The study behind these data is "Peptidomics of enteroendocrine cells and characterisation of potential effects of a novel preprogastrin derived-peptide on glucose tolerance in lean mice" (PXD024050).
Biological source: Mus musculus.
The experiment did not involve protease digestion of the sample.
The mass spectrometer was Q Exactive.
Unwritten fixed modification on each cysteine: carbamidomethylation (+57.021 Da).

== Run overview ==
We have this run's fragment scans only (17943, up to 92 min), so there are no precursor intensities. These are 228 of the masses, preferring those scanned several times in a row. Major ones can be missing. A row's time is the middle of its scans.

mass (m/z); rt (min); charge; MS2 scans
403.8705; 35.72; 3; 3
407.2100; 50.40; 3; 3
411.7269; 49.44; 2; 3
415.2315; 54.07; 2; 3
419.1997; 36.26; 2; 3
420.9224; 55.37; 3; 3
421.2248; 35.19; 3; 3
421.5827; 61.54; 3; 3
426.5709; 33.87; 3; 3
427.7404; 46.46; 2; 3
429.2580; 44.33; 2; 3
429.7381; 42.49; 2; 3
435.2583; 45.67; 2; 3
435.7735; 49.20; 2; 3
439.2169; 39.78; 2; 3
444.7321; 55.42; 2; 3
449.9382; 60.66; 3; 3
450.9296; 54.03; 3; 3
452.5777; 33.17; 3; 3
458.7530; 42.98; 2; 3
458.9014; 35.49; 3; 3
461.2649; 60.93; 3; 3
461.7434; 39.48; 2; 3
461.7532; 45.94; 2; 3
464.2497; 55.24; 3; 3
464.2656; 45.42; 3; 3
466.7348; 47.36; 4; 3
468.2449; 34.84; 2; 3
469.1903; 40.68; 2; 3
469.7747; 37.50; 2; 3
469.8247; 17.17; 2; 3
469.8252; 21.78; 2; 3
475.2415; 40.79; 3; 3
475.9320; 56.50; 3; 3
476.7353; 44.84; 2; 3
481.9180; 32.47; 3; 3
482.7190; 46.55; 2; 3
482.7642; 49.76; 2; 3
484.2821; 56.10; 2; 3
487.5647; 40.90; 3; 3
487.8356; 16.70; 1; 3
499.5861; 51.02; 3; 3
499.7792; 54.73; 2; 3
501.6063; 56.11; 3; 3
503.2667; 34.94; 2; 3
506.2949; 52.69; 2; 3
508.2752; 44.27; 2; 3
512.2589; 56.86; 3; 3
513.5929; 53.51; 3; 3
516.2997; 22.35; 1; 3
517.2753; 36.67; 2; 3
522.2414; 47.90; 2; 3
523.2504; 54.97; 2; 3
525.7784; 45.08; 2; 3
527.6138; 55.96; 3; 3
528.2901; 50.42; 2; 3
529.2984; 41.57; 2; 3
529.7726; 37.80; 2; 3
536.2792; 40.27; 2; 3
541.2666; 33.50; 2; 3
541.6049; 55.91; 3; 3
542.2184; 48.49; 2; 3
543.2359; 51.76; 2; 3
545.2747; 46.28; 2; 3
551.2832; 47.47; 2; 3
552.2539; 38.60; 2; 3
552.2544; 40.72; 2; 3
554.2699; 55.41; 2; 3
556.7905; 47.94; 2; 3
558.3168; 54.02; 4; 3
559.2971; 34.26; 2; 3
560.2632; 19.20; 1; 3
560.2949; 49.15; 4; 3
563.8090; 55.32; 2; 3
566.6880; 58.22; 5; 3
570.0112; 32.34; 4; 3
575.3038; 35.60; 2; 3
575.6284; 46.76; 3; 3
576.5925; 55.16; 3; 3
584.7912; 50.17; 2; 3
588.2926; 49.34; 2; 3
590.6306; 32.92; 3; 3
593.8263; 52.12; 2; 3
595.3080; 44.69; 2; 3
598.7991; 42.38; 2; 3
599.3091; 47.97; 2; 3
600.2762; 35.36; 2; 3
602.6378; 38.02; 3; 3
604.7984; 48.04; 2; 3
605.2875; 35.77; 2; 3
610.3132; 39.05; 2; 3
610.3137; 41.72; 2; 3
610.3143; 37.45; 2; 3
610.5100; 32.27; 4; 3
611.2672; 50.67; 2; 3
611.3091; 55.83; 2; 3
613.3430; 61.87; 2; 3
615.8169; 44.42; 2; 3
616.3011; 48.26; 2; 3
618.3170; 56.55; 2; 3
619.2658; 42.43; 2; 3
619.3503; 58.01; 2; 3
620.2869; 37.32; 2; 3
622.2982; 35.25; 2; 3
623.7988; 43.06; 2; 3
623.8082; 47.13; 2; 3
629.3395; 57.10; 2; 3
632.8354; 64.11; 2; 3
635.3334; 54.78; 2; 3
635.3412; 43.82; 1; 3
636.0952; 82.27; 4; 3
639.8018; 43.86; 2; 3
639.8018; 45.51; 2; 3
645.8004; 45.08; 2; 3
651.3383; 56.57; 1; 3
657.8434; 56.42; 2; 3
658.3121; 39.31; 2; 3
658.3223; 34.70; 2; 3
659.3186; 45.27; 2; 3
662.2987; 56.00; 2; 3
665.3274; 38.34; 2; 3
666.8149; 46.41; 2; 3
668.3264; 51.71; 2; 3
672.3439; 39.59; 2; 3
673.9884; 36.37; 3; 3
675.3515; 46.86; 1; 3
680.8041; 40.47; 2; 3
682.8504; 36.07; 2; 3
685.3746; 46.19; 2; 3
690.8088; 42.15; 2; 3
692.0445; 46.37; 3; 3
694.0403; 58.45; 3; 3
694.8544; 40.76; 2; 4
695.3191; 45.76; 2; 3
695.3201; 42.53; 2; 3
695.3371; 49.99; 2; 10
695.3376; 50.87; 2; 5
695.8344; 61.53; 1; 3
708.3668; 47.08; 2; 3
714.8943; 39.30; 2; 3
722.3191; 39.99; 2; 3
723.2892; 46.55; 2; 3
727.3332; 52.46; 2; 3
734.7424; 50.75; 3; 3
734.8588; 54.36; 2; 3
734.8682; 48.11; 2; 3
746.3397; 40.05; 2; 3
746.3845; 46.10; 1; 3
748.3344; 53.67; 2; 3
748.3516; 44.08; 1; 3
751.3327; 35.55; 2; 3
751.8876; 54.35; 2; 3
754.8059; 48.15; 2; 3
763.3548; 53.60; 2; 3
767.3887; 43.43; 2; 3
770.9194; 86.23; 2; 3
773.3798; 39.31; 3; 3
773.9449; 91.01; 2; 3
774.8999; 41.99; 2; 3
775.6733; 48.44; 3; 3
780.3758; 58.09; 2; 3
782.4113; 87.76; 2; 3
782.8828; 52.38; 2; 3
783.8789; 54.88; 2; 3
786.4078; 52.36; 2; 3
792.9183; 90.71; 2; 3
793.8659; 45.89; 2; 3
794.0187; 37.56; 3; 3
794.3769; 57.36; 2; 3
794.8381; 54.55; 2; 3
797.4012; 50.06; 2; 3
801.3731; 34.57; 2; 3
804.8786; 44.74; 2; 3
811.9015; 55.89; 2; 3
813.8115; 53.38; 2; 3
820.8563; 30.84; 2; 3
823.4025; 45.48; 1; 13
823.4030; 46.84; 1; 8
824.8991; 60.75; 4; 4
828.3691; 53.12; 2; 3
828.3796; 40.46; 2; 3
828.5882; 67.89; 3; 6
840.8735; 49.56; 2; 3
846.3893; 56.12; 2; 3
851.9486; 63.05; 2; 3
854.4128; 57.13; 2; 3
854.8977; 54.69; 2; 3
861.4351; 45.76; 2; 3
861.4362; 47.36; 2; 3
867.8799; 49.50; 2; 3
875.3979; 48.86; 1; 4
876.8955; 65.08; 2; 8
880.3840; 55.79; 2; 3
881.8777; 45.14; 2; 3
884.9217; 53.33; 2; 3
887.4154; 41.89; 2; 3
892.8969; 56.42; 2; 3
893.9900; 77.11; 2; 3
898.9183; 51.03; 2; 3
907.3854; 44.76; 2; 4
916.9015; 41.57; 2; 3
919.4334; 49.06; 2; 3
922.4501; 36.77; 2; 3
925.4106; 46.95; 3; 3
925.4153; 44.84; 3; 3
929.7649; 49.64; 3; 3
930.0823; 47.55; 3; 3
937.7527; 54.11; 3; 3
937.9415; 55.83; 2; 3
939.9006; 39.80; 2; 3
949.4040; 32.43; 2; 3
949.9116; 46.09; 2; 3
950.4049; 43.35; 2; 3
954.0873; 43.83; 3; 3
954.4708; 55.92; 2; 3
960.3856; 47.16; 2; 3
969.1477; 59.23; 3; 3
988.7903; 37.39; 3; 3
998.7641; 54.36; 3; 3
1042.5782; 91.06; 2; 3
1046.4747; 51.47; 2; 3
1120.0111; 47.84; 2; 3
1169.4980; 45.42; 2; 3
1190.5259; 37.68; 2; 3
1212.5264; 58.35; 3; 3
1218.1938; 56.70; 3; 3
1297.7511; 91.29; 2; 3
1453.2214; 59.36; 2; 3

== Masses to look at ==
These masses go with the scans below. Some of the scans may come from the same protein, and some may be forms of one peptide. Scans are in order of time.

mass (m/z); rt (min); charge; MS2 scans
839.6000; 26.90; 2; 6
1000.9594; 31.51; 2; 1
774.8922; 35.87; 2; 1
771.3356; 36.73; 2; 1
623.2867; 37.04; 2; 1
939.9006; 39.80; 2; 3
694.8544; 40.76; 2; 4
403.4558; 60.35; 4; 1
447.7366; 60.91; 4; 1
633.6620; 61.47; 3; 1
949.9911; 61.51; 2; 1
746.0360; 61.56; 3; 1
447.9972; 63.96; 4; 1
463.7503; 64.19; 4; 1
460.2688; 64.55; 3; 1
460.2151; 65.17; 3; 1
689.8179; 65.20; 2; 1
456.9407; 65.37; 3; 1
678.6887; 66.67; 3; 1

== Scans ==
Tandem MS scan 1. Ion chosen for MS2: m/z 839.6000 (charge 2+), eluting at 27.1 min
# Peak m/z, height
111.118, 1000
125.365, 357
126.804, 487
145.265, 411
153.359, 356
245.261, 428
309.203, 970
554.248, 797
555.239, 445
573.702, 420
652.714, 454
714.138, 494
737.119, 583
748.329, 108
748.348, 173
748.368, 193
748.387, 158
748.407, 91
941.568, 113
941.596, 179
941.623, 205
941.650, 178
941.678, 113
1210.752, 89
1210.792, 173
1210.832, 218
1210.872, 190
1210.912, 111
Best candidate: unassigned

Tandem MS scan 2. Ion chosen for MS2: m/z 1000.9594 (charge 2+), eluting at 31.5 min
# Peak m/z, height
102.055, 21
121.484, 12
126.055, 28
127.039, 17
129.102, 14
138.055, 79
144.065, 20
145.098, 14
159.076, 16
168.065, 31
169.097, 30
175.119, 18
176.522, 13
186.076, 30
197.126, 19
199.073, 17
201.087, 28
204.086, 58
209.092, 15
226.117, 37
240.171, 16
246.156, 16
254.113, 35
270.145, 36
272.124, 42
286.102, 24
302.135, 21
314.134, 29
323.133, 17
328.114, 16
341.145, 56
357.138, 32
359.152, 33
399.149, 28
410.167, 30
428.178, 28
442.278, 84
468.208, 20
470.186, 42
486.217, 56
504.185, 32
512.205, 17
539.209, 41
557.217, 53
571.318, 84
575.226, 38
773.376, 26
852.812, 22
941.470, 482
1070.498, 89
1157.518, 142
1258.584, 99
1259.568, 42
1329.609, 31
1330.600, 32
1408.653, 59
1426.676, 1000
Best candidate: EAASSEPATSEPASDEPVAR
Confidence: 99%
Protein: Activating transcription factor 7-interacting protein 1 (Atf7ip, Q7TT18)
Fragment assignments: 102.06 -> a1, 159.08 -> AS internal, 169.10 -> PA internal, 175.12 -> y1, 197.13 -> PV internal, 201.09 -> b2, 246.16 -> y2, 254.11 -> b3-H2O, 270.15 -> PAT internal, 272.12 -> b3, 314.13 -> SEP internal, 341.15 -> b4-H2O, 359.15 -> b4, 428.18 -> b5-H2O, 442.28 -> y4, 486.22 -> PATSE internal, 557.22 -> b6-H2O, 571.32 -> y5, 575.23 -> b6, 773.38 -> y7, 941.47 -> y9, 1070.50 -> y10, 1258.58 -> y12, 1329.61 -> y13, 1408.65 -> y14-H2O, 1426.68 -> y14

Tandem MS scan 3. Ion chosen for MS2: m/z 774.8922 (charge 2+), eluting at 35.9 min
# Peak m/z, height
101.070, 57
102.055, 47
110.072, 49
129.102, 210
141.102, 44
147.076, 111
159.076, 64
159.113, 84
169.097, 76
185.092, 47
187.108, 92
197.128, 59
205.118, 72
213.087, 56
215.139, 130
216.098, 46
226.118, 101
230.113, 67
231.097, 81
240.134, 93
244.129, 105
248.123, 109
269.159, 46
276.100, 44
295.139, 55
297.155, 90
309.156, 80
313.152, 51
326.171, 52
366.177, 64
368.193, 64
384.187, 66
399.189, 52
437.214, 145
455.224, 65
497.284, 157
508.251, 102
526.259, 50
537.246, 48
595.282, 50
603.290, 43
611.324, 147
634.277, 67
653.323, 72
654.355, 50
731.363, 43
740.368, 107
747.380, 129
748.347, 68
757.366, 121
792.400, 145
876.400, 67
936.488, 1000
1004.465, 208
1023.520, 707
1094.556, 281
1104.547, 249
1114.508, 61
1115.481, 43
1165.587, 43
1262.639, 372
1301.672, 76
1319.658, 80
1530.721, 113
Best candidate: SAAGPAASPVENPRPQ
Confidence: 99%
Protein: LIM domain-binding protein 3 (Ldb3, Q9JKS4)
Fragment assignments: 101.07 -> imm. Q, 102.06 -> imm. E, 141.10 -> PA-CO internal, 147.08 -> y1, 159.08 -> b2, 169.10 -> PA internal, 185.09 -> SP internal, 197.13 -> PV internal, 226.12 -> y2-H2O, 230.11 -> b3, 240.13 -> PAA internal, 244.13 -> y2, 297.16 -> AAGP internal, 326.17 -> PVE internal, 366.18 -> b5-H2O, 384.19 -> b5, 437.21 -> b6-H2O, 455.22 -> b6, 497.28 -> y4, 508.25 -> b7-H2O, 526.26 -> b7, 595.28 -> b8-H2O, 611.32 -> y5, 740.37 -> y6, 936.49 -> y8, 1023.52 -> y9, 1094.56 -> y10, 1165.59 -> y11, 1262.64 -> y12, 1319.66 -> y13

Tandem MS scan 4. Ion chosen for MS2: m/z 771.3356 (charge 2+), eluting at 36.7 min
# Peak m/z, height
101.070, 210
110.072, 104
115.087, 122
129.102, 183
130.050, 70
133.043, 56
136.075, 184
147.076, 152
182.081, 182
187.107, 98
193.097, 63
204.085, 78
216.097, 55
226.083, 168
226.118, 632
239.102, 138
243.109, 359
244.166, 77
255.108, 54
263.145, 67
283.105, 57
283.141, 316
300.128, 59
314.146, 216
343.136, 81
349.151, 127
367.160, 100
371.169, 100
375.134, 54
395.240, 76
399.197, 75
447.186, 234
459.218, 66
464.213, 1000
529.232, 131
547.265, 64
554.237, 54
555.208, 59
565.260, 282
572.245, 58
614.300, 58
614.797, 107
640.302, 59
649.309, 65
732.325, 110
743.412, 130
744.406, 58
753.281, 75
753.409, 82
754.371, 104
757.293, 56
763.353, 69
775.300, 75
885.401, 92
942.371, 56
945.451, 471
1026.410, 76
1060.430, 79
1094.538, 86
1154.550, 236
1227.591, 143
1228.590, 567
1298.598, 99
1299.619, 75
Best candidate: GNQGSQGYGQTPQGY
Confidence: 99%
Protein: TAF15 RNA polymerase II, TATA box binding protein (TBP)-associated factor (Taf15, Q8BQ46)
Fragment assignments: 101.07 -> imm. Q, 136.08 -> imm. Y, 182.08 -> y1, 239.10 -> y2, 283.11 -> b3-NH3, 283.14 -> PQG internal, 300.13 -> b3, 349.15 -> y3-H2O, 367.16 -> y3, 447.19 -> y4-NH3, 464.21 -> y4, 565.26 -> y5, 572.25 -> b6, 732.33 -> y7-H2O, 775.30 -> b8-NH3

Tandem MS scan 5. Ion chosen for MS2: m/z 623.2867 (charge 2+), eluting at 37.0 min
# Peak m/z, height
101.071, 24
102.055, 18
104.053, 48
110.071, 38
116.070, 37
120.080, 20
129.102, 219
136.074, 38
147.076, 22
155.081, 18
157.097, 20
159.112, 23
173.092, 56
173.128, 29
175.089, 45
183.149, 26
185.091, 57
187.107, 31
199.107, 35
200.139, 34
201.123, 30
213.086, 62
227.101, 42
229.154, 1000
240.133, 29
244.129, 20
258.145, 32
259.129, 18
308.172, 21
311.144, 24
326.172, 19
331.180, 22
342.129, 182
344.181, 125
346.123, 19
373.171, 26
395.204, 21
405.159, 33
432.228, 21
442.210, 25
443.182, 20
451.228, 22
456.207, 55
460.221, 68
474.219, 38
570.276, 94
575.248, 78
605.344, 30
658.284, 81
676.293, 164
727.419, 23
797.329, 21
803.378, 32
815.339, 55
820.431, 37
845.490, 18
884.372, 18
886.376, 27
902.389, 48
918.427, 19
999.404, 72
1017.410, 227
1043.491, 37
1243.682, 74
Best candidate: MAKEDTPEDPL
Confidence: 99%
Protein: Dehydrogenase/reductase SDR family member 1 (Dhrs1, Q99L04)
Fragment assignments: 102.06 -> imm. E, 104.05 -> imm. M, 175.09 -> a2, 185.09 -> DP-CO internal, 199.11 -> TP internal, 200.14 -> AK internal, 213.09 -> DP internal, 227.10 -> PE internal, 229.15 -> y2, 240.13 -> KE-H2O internal, 258.15 -> KE internal, 326.17 -> y3-H2O, 331.18 -> b3, 342.13 -> PED internal, 344.18 -> y3, 346.12 -> EDT internal, 373.17 -> KED internal, 432.23 -> a4, 442.21 -> b4-H2O, 443.18 -> b8-NH3^2+, 460.22 -> b4, 474.22 -> KEDT internal, 570.28 -> y5, 575.25 -> b5, 658.28 -> b6-H2O, 676.29 -> b6, 884.37 -> b8-H2O, 902.39 -> b8, 999.40 -> b9-H2O, 1017.41 -> b9, 1043.49 -> y9

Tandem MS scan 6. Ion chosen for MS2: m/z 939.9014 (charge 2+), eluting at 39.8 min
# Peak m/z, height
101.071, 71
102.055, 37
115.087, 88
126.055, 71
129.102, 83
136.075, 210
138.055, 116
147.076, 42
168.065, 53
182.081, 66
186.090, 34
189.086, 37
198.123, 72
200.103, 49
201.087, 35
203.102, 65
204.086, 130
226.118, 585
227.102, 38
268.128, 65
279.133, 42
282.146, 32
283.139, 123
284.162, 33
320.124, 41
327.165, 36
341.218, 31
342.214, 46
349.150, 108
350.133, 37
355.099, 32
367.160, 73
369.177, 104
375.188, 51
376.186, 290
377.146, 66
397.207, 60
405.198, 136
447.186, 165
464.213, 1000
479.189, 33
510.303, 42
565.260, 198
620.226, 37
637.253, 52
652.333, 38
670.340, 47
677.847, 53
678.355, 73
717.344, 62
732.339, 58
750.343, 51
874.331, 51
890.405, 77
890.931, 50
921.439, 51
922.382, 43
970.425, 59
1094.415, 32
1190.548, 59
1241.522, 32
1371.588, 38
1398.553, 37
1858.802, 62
Compared with scan 4, this peptide measures about 337.13 Da heavier. Recurring here: scan 4's y1, y3, y4 and y5. Shifted by that mass: scan 4's b3 to 637.25 (b6 here).
Best candidate: SSYGNQGSQGYGQTPQGY
Confidence: 90%
Protein: TAF15 RNA polymerase II, TATA box binding protein (TBP)-associated factor (Taf15, Q8BQ46)
Fragment assignments: 101.07 -> imm. Q, 136.08 -> imm. Y, 147.08 -> a2, 182.08 -> y1, 283.14 -> PQG internal, 320.12 -> b3-H2O, 327.17 -> QTP internal, 349.15 -> y3-H2O, 350.13 -> y3-NH3, 367.16 -> y3, 377.15 -> b4-H2O, 447.19 -> y4-NH3, 464.21 -> y4, 565.26 -> y5, 620.23 -> b6-NH3, 637.25 -> b6, 750.34 -> y7, 970.43 -> y9, 1398.55 -> b14-NH3

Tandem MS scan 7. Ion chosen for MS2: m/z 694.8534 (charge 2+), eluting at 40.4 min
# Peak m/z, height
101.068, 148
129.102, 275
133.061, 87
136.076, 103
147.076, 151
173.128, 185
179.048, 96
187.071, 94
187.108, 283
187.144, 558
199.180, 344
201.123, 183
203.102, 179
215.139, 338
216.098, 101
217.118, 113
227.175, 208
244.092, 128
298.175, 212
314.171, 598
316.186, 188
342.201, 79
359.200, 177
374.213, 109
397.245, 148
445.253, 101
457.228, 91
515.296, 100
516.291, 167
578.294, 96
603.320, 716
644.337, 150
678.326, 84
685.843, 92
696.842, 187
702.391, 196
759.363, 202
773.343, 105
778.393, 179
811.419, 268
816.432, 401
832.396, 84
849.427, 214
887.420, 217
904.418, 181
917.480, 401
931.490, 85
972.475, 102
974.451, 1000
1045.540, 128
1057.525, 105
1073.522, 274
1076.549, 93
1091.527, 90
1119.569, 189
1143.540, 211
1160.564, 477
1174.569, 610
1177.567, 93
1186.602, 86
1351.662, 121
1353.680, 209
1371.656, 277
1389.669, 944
Best candidate: TITVSQDEGVRPS
Confidence: 99%
Protein: 3-ketoacyl-CoA thiolase A, peroxisomal (Acaa1a, Q921H8) (or a close relative)
Fragment assignments: 187.14 -> a2, 203.10 -> y2, 215.14 -> b2, 298.18 -> b3-H2O, 316.19 -> b3, 359.20 -> y3, 397.25 -> b4-H2O, 515.30 -> y5, 644.34 -> y6, 685.84 -> precursor-H2O^2+, 759.36 -> y7, 887.42 -> y8, 974.45 -> y9, 1073.52 -> y10, 1174.57 -> y11, 1186.60 -> b11

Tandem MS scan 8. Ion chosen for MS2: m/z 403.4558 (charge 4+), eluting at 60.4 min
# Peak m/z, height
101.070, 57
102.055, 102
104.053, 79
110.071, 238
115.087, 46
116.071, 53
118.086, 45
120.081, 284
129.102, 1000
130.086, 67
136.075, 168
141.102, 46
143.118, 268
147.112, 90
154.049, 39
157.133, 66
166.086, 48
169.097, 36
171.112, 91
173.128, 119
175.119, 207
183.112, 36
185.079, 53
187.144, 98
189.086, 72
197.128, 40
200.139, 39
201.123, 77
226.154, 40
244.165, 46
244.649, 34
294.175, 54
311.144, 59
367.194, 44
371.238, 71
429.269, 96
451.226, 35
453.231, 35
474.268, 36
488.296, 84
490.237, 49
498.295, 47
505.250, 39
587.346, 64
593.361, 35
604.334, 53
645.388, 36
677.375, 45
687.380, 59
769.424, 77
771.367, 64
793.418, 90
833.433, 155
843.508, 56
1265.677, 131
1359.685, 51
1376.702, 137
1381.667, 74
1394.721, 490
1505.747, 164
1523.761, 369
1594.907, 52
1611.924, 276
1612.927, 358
Best candidate: SEENRHLRDEGLR
Confidence: 70%
Protein: Vesicle-associated membrane protein-associated protein A (Vapa, Q9WV55), if the peptide is right
Fragment assignments: 102.06 -> imm. E, 110.07 -> imm. H, 175.12 -> y1, 189.09 -> a2, 474.27 -> y4, 1265.68 -> y10, 1376.70 -> y11-H2O, 1394.72 -> y11, 1505.75 -> y12-H2O, 1523.76 -> y12

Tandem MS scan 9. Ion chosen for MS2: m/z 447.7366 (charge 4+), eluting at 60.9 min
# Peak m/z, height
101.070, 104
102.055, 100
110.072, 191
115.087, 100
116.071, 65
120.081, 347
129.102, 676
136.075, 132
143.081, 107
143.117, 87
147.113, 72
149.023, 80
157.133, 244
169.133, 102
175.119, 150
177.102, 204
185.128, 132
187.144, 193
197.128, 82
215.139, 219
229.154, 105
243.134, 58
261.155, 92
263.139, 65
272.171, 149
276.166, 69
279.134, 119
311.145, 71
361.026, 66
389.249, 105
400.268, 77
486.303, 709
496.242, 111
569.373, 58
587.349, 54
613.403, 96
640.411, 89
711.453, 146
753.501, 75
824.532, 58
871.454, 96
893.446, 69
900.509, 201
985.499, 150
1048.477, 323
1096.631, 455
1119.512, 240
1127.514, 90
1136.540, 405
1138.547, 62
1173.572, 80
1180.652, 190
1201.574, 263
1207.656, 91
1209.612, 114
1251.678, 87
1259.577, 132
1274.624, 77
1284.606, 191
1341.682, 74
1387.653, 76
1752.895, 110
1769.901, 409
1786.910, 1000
Best candidate: RMSPRKDNSETPLTR
Confidence: 99%
Protein: Ladinin-1 (Lad1, P57016)
Fragment assignments: 102.06 -> imm. E, 175.12 -> y1, 276.17 -> y2, 389.25 -> y3, 486.30 -> y4, 587.35 -> y5, 871.45 -> b7, 985.50 -> b8, 1173.57 -> a10, 1201.57 -> b10, 1284.61 -> b11-H2O

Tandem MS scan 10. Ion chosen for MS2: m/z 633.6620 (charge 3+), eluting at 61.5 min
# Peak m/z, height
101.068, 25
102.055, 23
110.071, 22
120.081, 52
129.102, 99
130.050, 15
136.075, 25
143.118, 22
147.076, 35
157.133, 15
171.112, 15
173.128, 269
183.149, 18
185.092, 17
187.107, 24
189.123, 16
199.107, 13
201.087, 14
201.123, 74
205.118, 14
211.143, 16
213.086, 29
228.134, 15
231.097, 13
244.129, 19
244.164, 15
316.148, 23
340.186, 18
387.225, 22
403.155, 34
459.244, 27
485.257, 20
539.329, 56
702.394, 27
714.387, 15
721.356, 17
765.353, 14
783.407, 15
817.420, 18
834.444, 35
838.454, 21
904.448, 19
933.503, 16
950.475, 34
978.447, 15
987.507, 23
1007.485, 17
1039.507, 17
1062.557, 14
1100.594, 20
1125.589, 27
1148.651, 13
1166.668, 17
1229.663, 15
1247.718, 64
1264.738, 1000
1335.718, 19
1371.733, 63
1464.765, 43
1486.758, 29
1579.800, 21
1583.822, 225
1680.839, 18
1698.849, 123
Best candidate: TVDPDTGIIDRKEPLET
Confidence: 90%
Protein: Mitochondrial amidoxime reducing component 2 (Mtarc2, Q922Q1)
Fragment assignments: 102.06 -> y1-H2O, 173.13 -> a2, 201.12 -> b2, 231.10 -> y2-H2O, 316.15 -> b3, 340.19 -> EPL internal, 459.24 -> y4, 485.26 -> y8-H2O^2+, 783.41 -> y14-H2O^2+, 817.42 -> b15-NH3^2+, 987.51 -> y8, 1100.59 -> y9, 1371.73 -> y12, 1486.76 -> y13, 1583.82 -> y14, 1680.84 -> y15-H2O, 1698.85 -> y15

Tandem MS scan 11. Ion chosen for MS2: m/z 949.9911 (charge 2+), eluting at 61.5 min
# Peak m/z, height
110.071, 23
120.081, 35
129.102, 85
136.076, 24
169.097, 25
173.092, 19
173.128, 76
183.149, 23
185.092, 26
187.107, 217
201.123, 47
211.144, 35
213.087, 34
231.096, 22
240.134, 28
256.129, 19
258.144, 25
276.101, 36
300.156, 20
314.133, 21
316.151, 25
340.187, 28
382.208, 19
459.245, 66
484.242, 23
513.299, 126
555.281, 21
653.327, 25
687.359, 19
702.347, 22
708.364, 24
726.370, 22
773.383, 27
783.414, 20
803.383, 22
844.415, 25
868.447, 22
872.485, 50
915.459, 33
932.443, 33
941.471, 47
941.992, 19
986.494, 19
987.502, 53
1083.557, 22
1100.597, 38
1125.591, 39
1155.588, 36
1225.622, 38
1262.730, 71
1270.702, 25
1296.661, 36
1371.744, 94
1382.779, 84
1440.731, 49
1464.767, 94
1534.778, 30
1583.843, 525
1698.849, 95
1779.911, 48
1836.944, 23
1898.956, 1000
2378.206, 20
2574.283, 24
The same neutral mass as scan 10, at another charge and at about the same time. Shared peaks include scan 10's b2, b3, y4, y8, y9, y12, y14 and y15.
Best candidate: TVDPDTGIIDRKEPLET
Confidence: 98%
Protein: Mitochondrial amidoxime reducing component 2 (Mtarc2, Q922Q1)
Fragment assignments: 173.13 -> a2, 201.12 -> b2, 231.10 -> y2-H2O, 314.13 -> PDT internal, 316.15 -> b3, 340.19 -> EPL internal, 459.25 -> y4, 484.24 -> PDTGI internal, 783.41 -> y14-H2O^2+, 872.49 -> y7, 941.47 -> precursor-NH3^2+, 987.50 -> y8, 1083.56 -> y9-NH3, 1100.60 -> y9, 1270.70 -> y11, 1371.74 -> y12, 1440.73 -> b13, 1583.84 -> y14, 1698.85 -> y15, 1779.91 -> b16

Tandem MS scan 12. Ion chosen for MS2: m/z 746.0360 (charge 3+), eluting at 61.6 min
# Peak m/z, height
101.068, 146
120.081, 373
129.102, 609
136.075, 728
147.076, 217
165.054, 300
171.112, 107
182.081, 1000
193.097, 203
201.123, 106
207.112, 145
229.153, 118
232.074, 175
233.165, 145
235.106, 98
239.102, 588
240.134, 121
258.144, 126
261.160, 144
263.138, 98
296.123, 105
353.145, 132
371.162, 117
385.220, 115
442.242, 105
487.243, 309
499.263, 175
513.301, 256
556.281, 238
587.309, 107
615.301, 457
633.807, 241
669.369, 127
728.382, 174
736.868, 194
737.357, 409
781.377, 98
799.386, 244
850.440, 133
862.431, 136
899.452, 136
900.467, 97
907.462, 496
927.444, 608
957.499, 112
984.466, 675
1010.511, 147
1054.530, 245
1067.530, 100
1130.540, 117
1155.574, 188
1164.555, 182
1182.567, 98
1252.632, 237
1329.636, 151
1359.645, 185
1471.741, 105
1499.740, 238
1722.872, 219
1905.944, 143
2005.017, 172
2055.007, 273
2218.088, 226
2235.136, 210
Best candidate: ACVRQPSQGPTFGIKGGAAGGGY
Confidence: 99%
Protein: C-1-tetrahydrofolate synthase, cytoplasmic (Mthfd1, Q922D8)
Fragment assignments: 120.08 -> imm. F, 136.08 -> imm. Y, 171.11 -> GI internal, 182.08 -> y1, 232.07 -> b2, 239.10 -> y2, 296.12 -> y3, 353.15 -> y4, 487.24 -> b4, 587.31 -> a5, 615.30 -> b5, 737.36 -> y9, 781.38 -> b7-H2O, 799.39 -> b7, 850.44 -> y10, 862.43 -> b17-H2O^2+, 899.45 -> a8, 907.46 -> y11, 927.44 -> b8, 984.47 -> b9, 1054.53 -> y12, 1155.57 -> y13, 1164.56 -> b11-H2O, 1182.57 -> b11, 1252.63 -> y14, 1329.64 -> b12, 1471.74 -> a14, 1499.74 -> b14, 1905.94 -> y20, 2005.02 -> y21, 2055.01 -> b22

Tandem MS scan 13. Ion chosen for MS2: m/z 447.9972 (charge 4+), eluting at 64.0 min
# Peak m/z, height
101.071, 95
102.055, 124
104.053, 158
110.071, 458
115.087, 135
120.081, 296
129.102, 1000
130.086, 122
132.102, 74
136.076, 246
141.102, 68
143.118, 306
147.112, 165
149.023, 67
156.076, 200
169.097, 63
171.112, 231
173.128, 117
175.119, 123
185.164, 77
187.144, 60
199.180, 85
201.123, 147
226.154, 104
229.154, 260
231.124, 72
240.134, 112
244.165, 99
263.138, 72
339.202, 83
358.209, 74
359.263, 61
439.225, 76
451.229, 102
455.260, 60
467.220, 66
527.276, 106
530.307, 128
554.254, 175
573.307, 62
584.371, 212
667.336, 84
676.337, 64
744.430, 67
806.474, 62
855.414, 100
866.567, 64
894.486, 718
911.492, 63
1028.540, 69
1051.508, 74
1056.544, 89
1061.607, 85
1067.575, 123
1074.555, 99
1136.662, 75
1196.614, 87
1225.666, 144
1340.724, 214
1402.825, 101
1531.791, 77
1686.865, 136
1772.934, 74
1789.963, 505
Best candidate: VAVEPKHPSEMPQLVK
Confidence: 90%
Protein: Elongation factor-like GTPase 1 (Efl1, Q8C0D5)
Fragment assignments: 101.07 -> imm. Q, 102.06 -> imm. E, 104.05 -> imm. M, 110.07 -> imm. H, 129.10 -> y1-H2O, 130.09 -> y1-NH3, 143.12 -> a2, 147.11 -> y1, 171.11 -> b2, 229.15 -> y2-NH3, 244.17 -> y4^2+, 339.20 -> PQL internal, 358.21 -> y6^2+, 359.26 -> y3, 584.37 -> y5, 676.34 -> PKHPSE internal, 1028.54 -> y9, 1056.54 -> b10-H2O, 1074.56 -> b10

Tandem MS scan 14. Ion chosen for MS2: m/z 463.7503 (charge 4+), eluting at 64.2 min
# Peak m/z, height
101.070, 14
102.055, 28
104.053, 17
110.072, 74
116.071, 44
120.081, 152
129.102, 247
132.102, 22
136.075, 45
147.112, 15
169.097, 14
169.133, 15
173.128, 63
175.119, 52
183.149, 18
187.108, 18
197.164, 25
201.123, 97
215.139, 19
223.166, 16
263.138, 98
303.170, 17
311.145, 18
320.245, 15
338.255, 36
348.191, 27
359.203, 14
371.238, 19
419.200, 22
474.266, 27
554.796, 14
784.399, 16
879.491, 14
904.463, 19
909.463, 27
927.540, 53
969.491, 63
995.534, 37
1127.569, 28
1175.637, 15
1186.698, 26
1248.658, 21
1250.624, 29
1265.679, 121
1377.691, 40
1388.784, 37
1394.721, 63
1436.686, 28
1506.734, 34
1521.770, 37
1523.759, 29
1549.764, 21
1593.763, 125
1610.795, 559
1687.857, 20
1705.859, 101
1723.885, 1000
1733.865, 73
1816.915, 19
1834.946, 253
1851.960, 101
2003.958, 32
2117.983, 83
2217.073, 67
Best candidate: KLSEENRHLRDEGLR
Confidence: 99%
Protein: Vesicle-associated membrane protein-associated protein A (Vapa, Q9WV55)
Fragment assignments: 102.06 -> imm. E, 110.07 -> imm. H, 173.13 -> LS-CO internal, 175.12 -> y1, 201.12 -> LS internal, 474.27 -> y4, 995.53 -> y8, 1248.66 -> y10-NH3, 1265.68 -> y10, 1377.69 -> y11-NH3, 1394.72 -> y11, 1506.73 -> y12-NH3, 1523.76 -> y12, 1593.76 -> y13-NH3, 1610.80 -> y13, 1705.86 -> y14-H2O, 1723.89 -> y14

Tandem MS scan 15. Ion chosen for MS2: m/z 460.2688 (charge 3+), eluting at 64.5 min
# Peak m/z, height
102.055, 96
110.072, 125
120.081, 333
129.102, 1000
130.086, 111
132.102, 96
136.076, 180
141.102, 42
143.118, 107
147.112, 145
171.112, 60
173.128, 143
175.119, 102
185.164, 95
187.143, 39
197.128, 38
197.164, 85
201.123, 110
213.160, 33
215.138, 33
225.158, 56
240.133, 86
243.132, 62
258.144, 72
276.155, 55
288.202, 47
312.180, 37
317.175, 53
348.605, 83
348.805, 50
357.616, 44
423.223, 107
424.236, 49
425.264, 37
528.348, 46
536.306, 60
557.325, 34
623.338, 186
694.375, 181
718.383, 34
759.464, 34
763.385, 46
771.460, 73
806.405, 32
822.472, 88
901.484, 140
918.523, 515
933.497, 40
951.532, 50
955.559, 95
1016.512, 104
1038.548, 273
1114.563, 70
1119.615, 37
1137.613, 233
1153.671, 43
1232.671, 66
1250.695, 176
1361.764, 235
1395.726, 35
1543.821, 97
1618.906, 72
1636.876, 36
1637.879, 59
Best candidate: KLVSEKASIFEK
Confidence: 99%
Protein: Ladinin-1 (Lad1, P57016)
Fragment assignments: 102.06 -> imm. E, 120.08 -> imm. F, 129.10 -> y1-H2O, 130.09 -> y1-NH3, 147.11 -> y1, 225.16 -> b2-NH3, 258.14 -> y2-H2O, 276.16 -> y2, 423.22 -> y3, 536.31 -> y4, 557.33 -> b5, 623.34 -> y5, 694.38 -> y6, 822.47 -> y7, 933.50 -> y8-H2O, 1038.55 -> y9, 1137.61 -> y10, 1250.70 -> y11

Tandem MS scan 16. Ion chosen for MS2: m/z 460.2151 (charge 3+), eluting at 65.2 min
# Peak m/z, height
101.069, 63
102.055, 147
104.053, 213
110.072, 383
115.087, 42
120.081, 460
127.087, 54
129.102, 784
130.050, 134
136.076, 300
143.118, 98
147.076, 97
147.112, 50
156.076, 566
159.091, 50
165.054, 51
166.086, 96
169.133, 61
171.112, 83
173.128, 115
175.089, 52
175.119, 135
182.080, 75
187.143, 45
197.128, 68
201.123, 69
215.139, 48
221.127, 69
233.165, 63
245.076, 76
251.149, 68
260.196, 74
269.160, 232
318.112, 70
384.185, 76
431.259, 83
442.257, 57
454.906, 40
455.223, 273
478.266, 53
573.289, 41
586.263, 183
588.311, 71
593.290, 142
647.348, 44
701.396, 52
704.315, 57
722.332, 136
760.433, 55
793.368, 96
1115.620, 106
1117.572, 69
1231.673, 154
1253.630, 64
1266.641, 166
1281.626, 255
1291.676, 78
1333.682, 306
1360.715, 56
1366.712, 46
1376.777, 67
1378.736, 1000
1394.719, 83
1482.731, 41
Best candidate: KTTFDEAMADLH
Confidence: 99%
Protein: 14-3-3 protein sigma (Sfn, O70456)
Fragment assignments: 102.06 -> imm. E, 104.05 -> imm. M, 110.07 -> imm. H, 120.08 -> imm. F, 156.08 -> y1, 251.15 -> y2-H2O, 269.16 -> y2, 318.11 -> MAD internal, 384.19 -> y3, 455.22 -> y4, 478.27 -> b4, 586.26 -> y5, 593.29 -> b5, 704.32 -> b6-H2O, 722.33 -> b6, 793.37 -> b7

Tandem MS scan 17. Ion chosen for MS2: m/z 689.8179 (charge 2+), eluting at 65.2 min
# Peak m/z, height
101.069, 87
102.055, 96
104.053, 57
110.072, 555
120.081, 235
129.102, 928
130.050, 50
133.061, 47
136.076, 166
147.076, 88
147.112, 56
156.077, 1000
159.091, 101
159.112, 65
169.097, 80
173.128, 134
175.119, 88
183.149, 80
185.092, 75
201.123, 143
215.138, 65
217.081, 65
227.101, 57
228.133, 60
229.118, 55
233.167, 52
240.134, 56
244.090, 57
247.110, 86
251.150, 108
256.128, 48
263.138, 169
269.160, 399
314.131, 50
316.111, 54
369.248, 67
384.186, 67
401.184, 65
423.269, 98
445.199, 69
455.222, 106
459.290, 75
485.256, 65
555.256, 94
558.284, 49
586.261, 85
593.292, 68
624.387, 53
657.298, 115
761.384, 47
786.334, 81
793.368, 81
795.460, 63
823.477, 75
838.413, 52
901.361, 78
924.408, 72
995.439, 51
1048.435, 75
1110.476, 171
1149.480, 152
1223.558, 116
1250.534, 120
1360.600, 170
Same neutral mass as scan 16, at another charge and at about the same time. Recurring here: that scan's b5, b7, y1, y2, y3, y4 and y5.
Best candidate: KTTFDEAMADLH
Confidence: 99%
Protein: 14-3-3 protein sigma (Sfn, O70456)
Fragment assignments: 102.06 -> imm. E, 104.05 -> imm. M, 110.07 -> imm. H, 120.08 -> imm. F, 156.08 -> y1, 201.12 -> DL-CO internal, 229.12 -> DL internal, 251.15 -> y2-H2O, 269.16 -> y2, 316.11 -> DEA internal, 384.19 -> y3, 455.22 -> y4, 586.26 -> y5, 593.29 -> b5, 657.30 -> y6, 786.33 -> y7, 793.37 -> b7, 901.36 -> y8, 924.41 -> b8, 995.44 -> b9, 1048.44 -> y9, 1110.48 -> b10, 1149.48 -> y10, 1223.56 -> b11, 1250.53 -> y11

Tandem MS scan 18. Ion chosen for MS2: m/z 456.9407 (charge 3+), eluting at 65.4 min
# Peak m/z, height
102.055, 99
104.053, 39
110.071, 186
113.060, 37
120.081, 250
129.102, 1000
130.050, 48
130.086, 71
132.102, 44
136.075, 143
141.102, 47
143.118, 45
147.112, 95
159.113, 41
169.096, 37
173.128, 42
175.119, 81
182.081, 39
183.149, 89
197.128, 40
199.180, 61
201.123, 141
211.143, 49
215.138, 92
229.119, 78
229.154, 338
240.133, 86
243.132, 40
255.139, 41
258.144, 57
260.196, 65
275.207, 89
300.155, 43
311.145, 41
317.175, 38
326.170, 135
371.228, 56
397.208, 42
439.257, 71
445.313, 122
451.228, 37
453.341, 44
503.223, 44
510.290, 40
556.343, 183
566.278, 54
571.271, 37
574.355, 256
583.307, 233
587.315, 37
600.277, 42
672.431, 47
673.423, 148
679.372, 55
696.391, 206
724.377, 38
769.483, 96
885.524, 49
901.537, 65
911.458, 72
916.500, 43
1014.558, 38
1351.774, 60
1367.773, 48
Best candidate: KEPIDIVEGIKK
Confidence: 99%
Protein: Succinate--CoA ligase [ADP-forming] subunit beta, mitochondrial (Sucla2, Q9Z2I9)
Fragment assignments: 102.06 -> imm. E, 129.10 -> y1-H2O, 130.09 -> y1-NH3, 147.11 -> y1, 169.10 -> b3-H2O^2+, 240.13 -> b2-H2O, 258.14 -> b2, 275.21 -> y2, 300.16 -> EGI internal, 326.17 -> PID internal, 371.23 -> y10^3+, 439.26 -> PIDI internal, 445.31 -> y4, 556.34 -> y10^2+, 566.28 -> b5-NH3, 574.36 -> y5, 583.31 -> b5, 673.42 -> y6, 696.39 -> b6, 769.48 -> y7-NH3, 901.54 -> y8

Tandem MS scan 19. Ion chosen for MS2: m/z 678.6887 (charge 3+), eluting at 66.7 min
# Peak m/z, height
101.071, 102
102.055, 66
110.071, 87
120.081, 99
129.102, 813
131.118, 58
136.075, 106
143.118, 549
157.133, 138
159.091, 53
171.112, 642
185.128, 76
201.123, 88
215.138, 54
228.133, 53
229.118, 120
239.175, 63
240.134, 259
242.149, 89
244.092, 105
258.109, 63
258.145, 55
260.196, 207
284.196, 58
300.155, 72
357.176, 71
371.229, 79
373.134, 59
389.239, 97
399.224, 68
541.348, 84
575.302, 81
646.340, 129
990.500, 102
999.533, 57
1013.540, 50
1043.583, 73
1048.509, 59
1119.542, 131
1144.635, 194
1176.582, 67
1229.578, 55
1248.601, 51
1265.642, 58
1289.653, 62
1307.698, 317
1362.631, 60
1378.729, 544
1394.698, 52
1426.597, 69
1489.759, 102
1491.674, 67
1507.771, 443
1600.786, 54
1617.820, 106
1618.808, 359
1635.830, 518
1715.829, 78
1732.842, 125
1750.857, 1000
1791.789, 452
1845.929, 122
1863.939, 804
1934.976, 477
Best candidate: VALDQEAYTRIQAGEEKL
Confidence: 99%
Protein: Long-chain fatty acid transport protein 4 (Slc27a4, Q91VE0)
Fragment assignments: 101.07 -> imm. Q, 102.06 -> imm. E, 136.08 -> imm. Y, 143.12 -> a2, 157.13 -> AL-CO internal, 171.11 -> b2, 185.13 -> AL internal, 201.12 -> LD-CO internal, 229.12 -> LD internal, 240.13 -> EK-H2O internal, 242.15 -> IQ internal, 244.09 -> DQ internal, 258.11 -> QE internal, 258.15 -> EK internal, 260.20 -> y2, 284.20 -> b3, 300.16 -> ALD internal, 357.18 -> LDQ internal, 371.23 -> y3-H2O, 373.13 -> DQE internal, 389.24 -> y3, 399.22 -> b4, 575.30 -> y5, 646.34 -> y6, 1043.58 -> y9, 1144.64 -> y10, 1307.70 -> y11, 1378.73 -> y12, 1489.76 -> y13-H2O, 1507.77 -> y13, 1617.82 -> y14-H2O, 1618.81 -> y14-NH3, 1635.83 -> y14, 1732.84 -> y15-H2O, 1750.86 -> y15, 1845.93 -> y16-H2O, 1863.94 -> y16, 1934.98 -> y17

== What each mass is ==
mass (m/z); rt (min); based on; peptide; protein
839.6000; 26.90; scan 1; no label; -
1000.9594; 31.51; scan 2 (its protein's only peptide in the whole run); EAASSEPATSEPASDEPVAR; Atf7ip (rests on one peptide)
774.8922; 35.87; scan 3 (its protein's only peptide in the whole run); SAAGPAASPVENPRPQ; Ldb3 (rests on one peptide)
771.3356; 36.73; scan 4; GNQGSQGYGQTPQGY; Taf15
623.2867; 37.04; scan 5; MAKEDTPEDPL; Dhrs1
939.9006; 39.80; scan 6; SSYGNQGSQGYGQTPQGY; Taf15
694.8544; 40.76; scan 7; TITVSQDEGVRPS; Acaa1a (or a close relative)
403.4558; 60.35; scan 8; SEENRHLRDEGLR (uncertain); Vapa, if the peptide is right
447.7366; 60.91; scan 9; RMSPRKDNSETPLTR; Lad1
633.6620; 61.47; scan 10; TVDPDTGIIDRKEPLET; Mtarc2
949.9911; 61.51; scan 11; TVDPDTGIIDRKEPLET; Mtarc2
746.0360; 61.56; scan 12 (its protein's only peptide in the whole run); ACVRQPSQGPTFGIKGGAAGGGY; Mthfd1 (rests on one peptide)
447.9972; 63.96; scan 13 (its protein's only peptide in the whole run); VAVEPKHPSEMPQLVK; Efl1 (rests on one peptide)
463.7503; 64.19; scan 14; KLSEENRHLRDEGLR; Vapa
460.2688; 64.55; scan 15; KLVSEKASIFEK; Lad1
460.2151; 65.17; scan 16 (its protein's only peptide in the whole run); KTTFDEAMADLH; Sfn (rests on one peptide)
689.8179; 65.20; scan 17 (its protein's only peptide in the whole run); KTTFDEAMADLH; Sfn (rests on one peptide)
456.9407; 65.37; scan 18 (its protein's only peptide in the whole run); KEPIDIVEGIKK; Sucla2 (rests on one peptide)
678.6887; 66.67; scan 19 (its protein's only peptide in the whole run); VALDQEAYTRIQAGEEKL; Slc27a4 (rests on one peptide)

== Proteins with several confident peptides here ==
- Scans 4 and 6: 2 peptides of TAF15 RNA polymerase II, TATA box binding protein (TBP)-associated factor (Taf15, Q8BQ46). These scans cover residues 18-35 of its 557 residues.
- Scans 9 and 15: 2 peptides of Ladinin-1 (Lad1, P57016). These scans cover residues 276-287 and 388-402 of its 528 residues.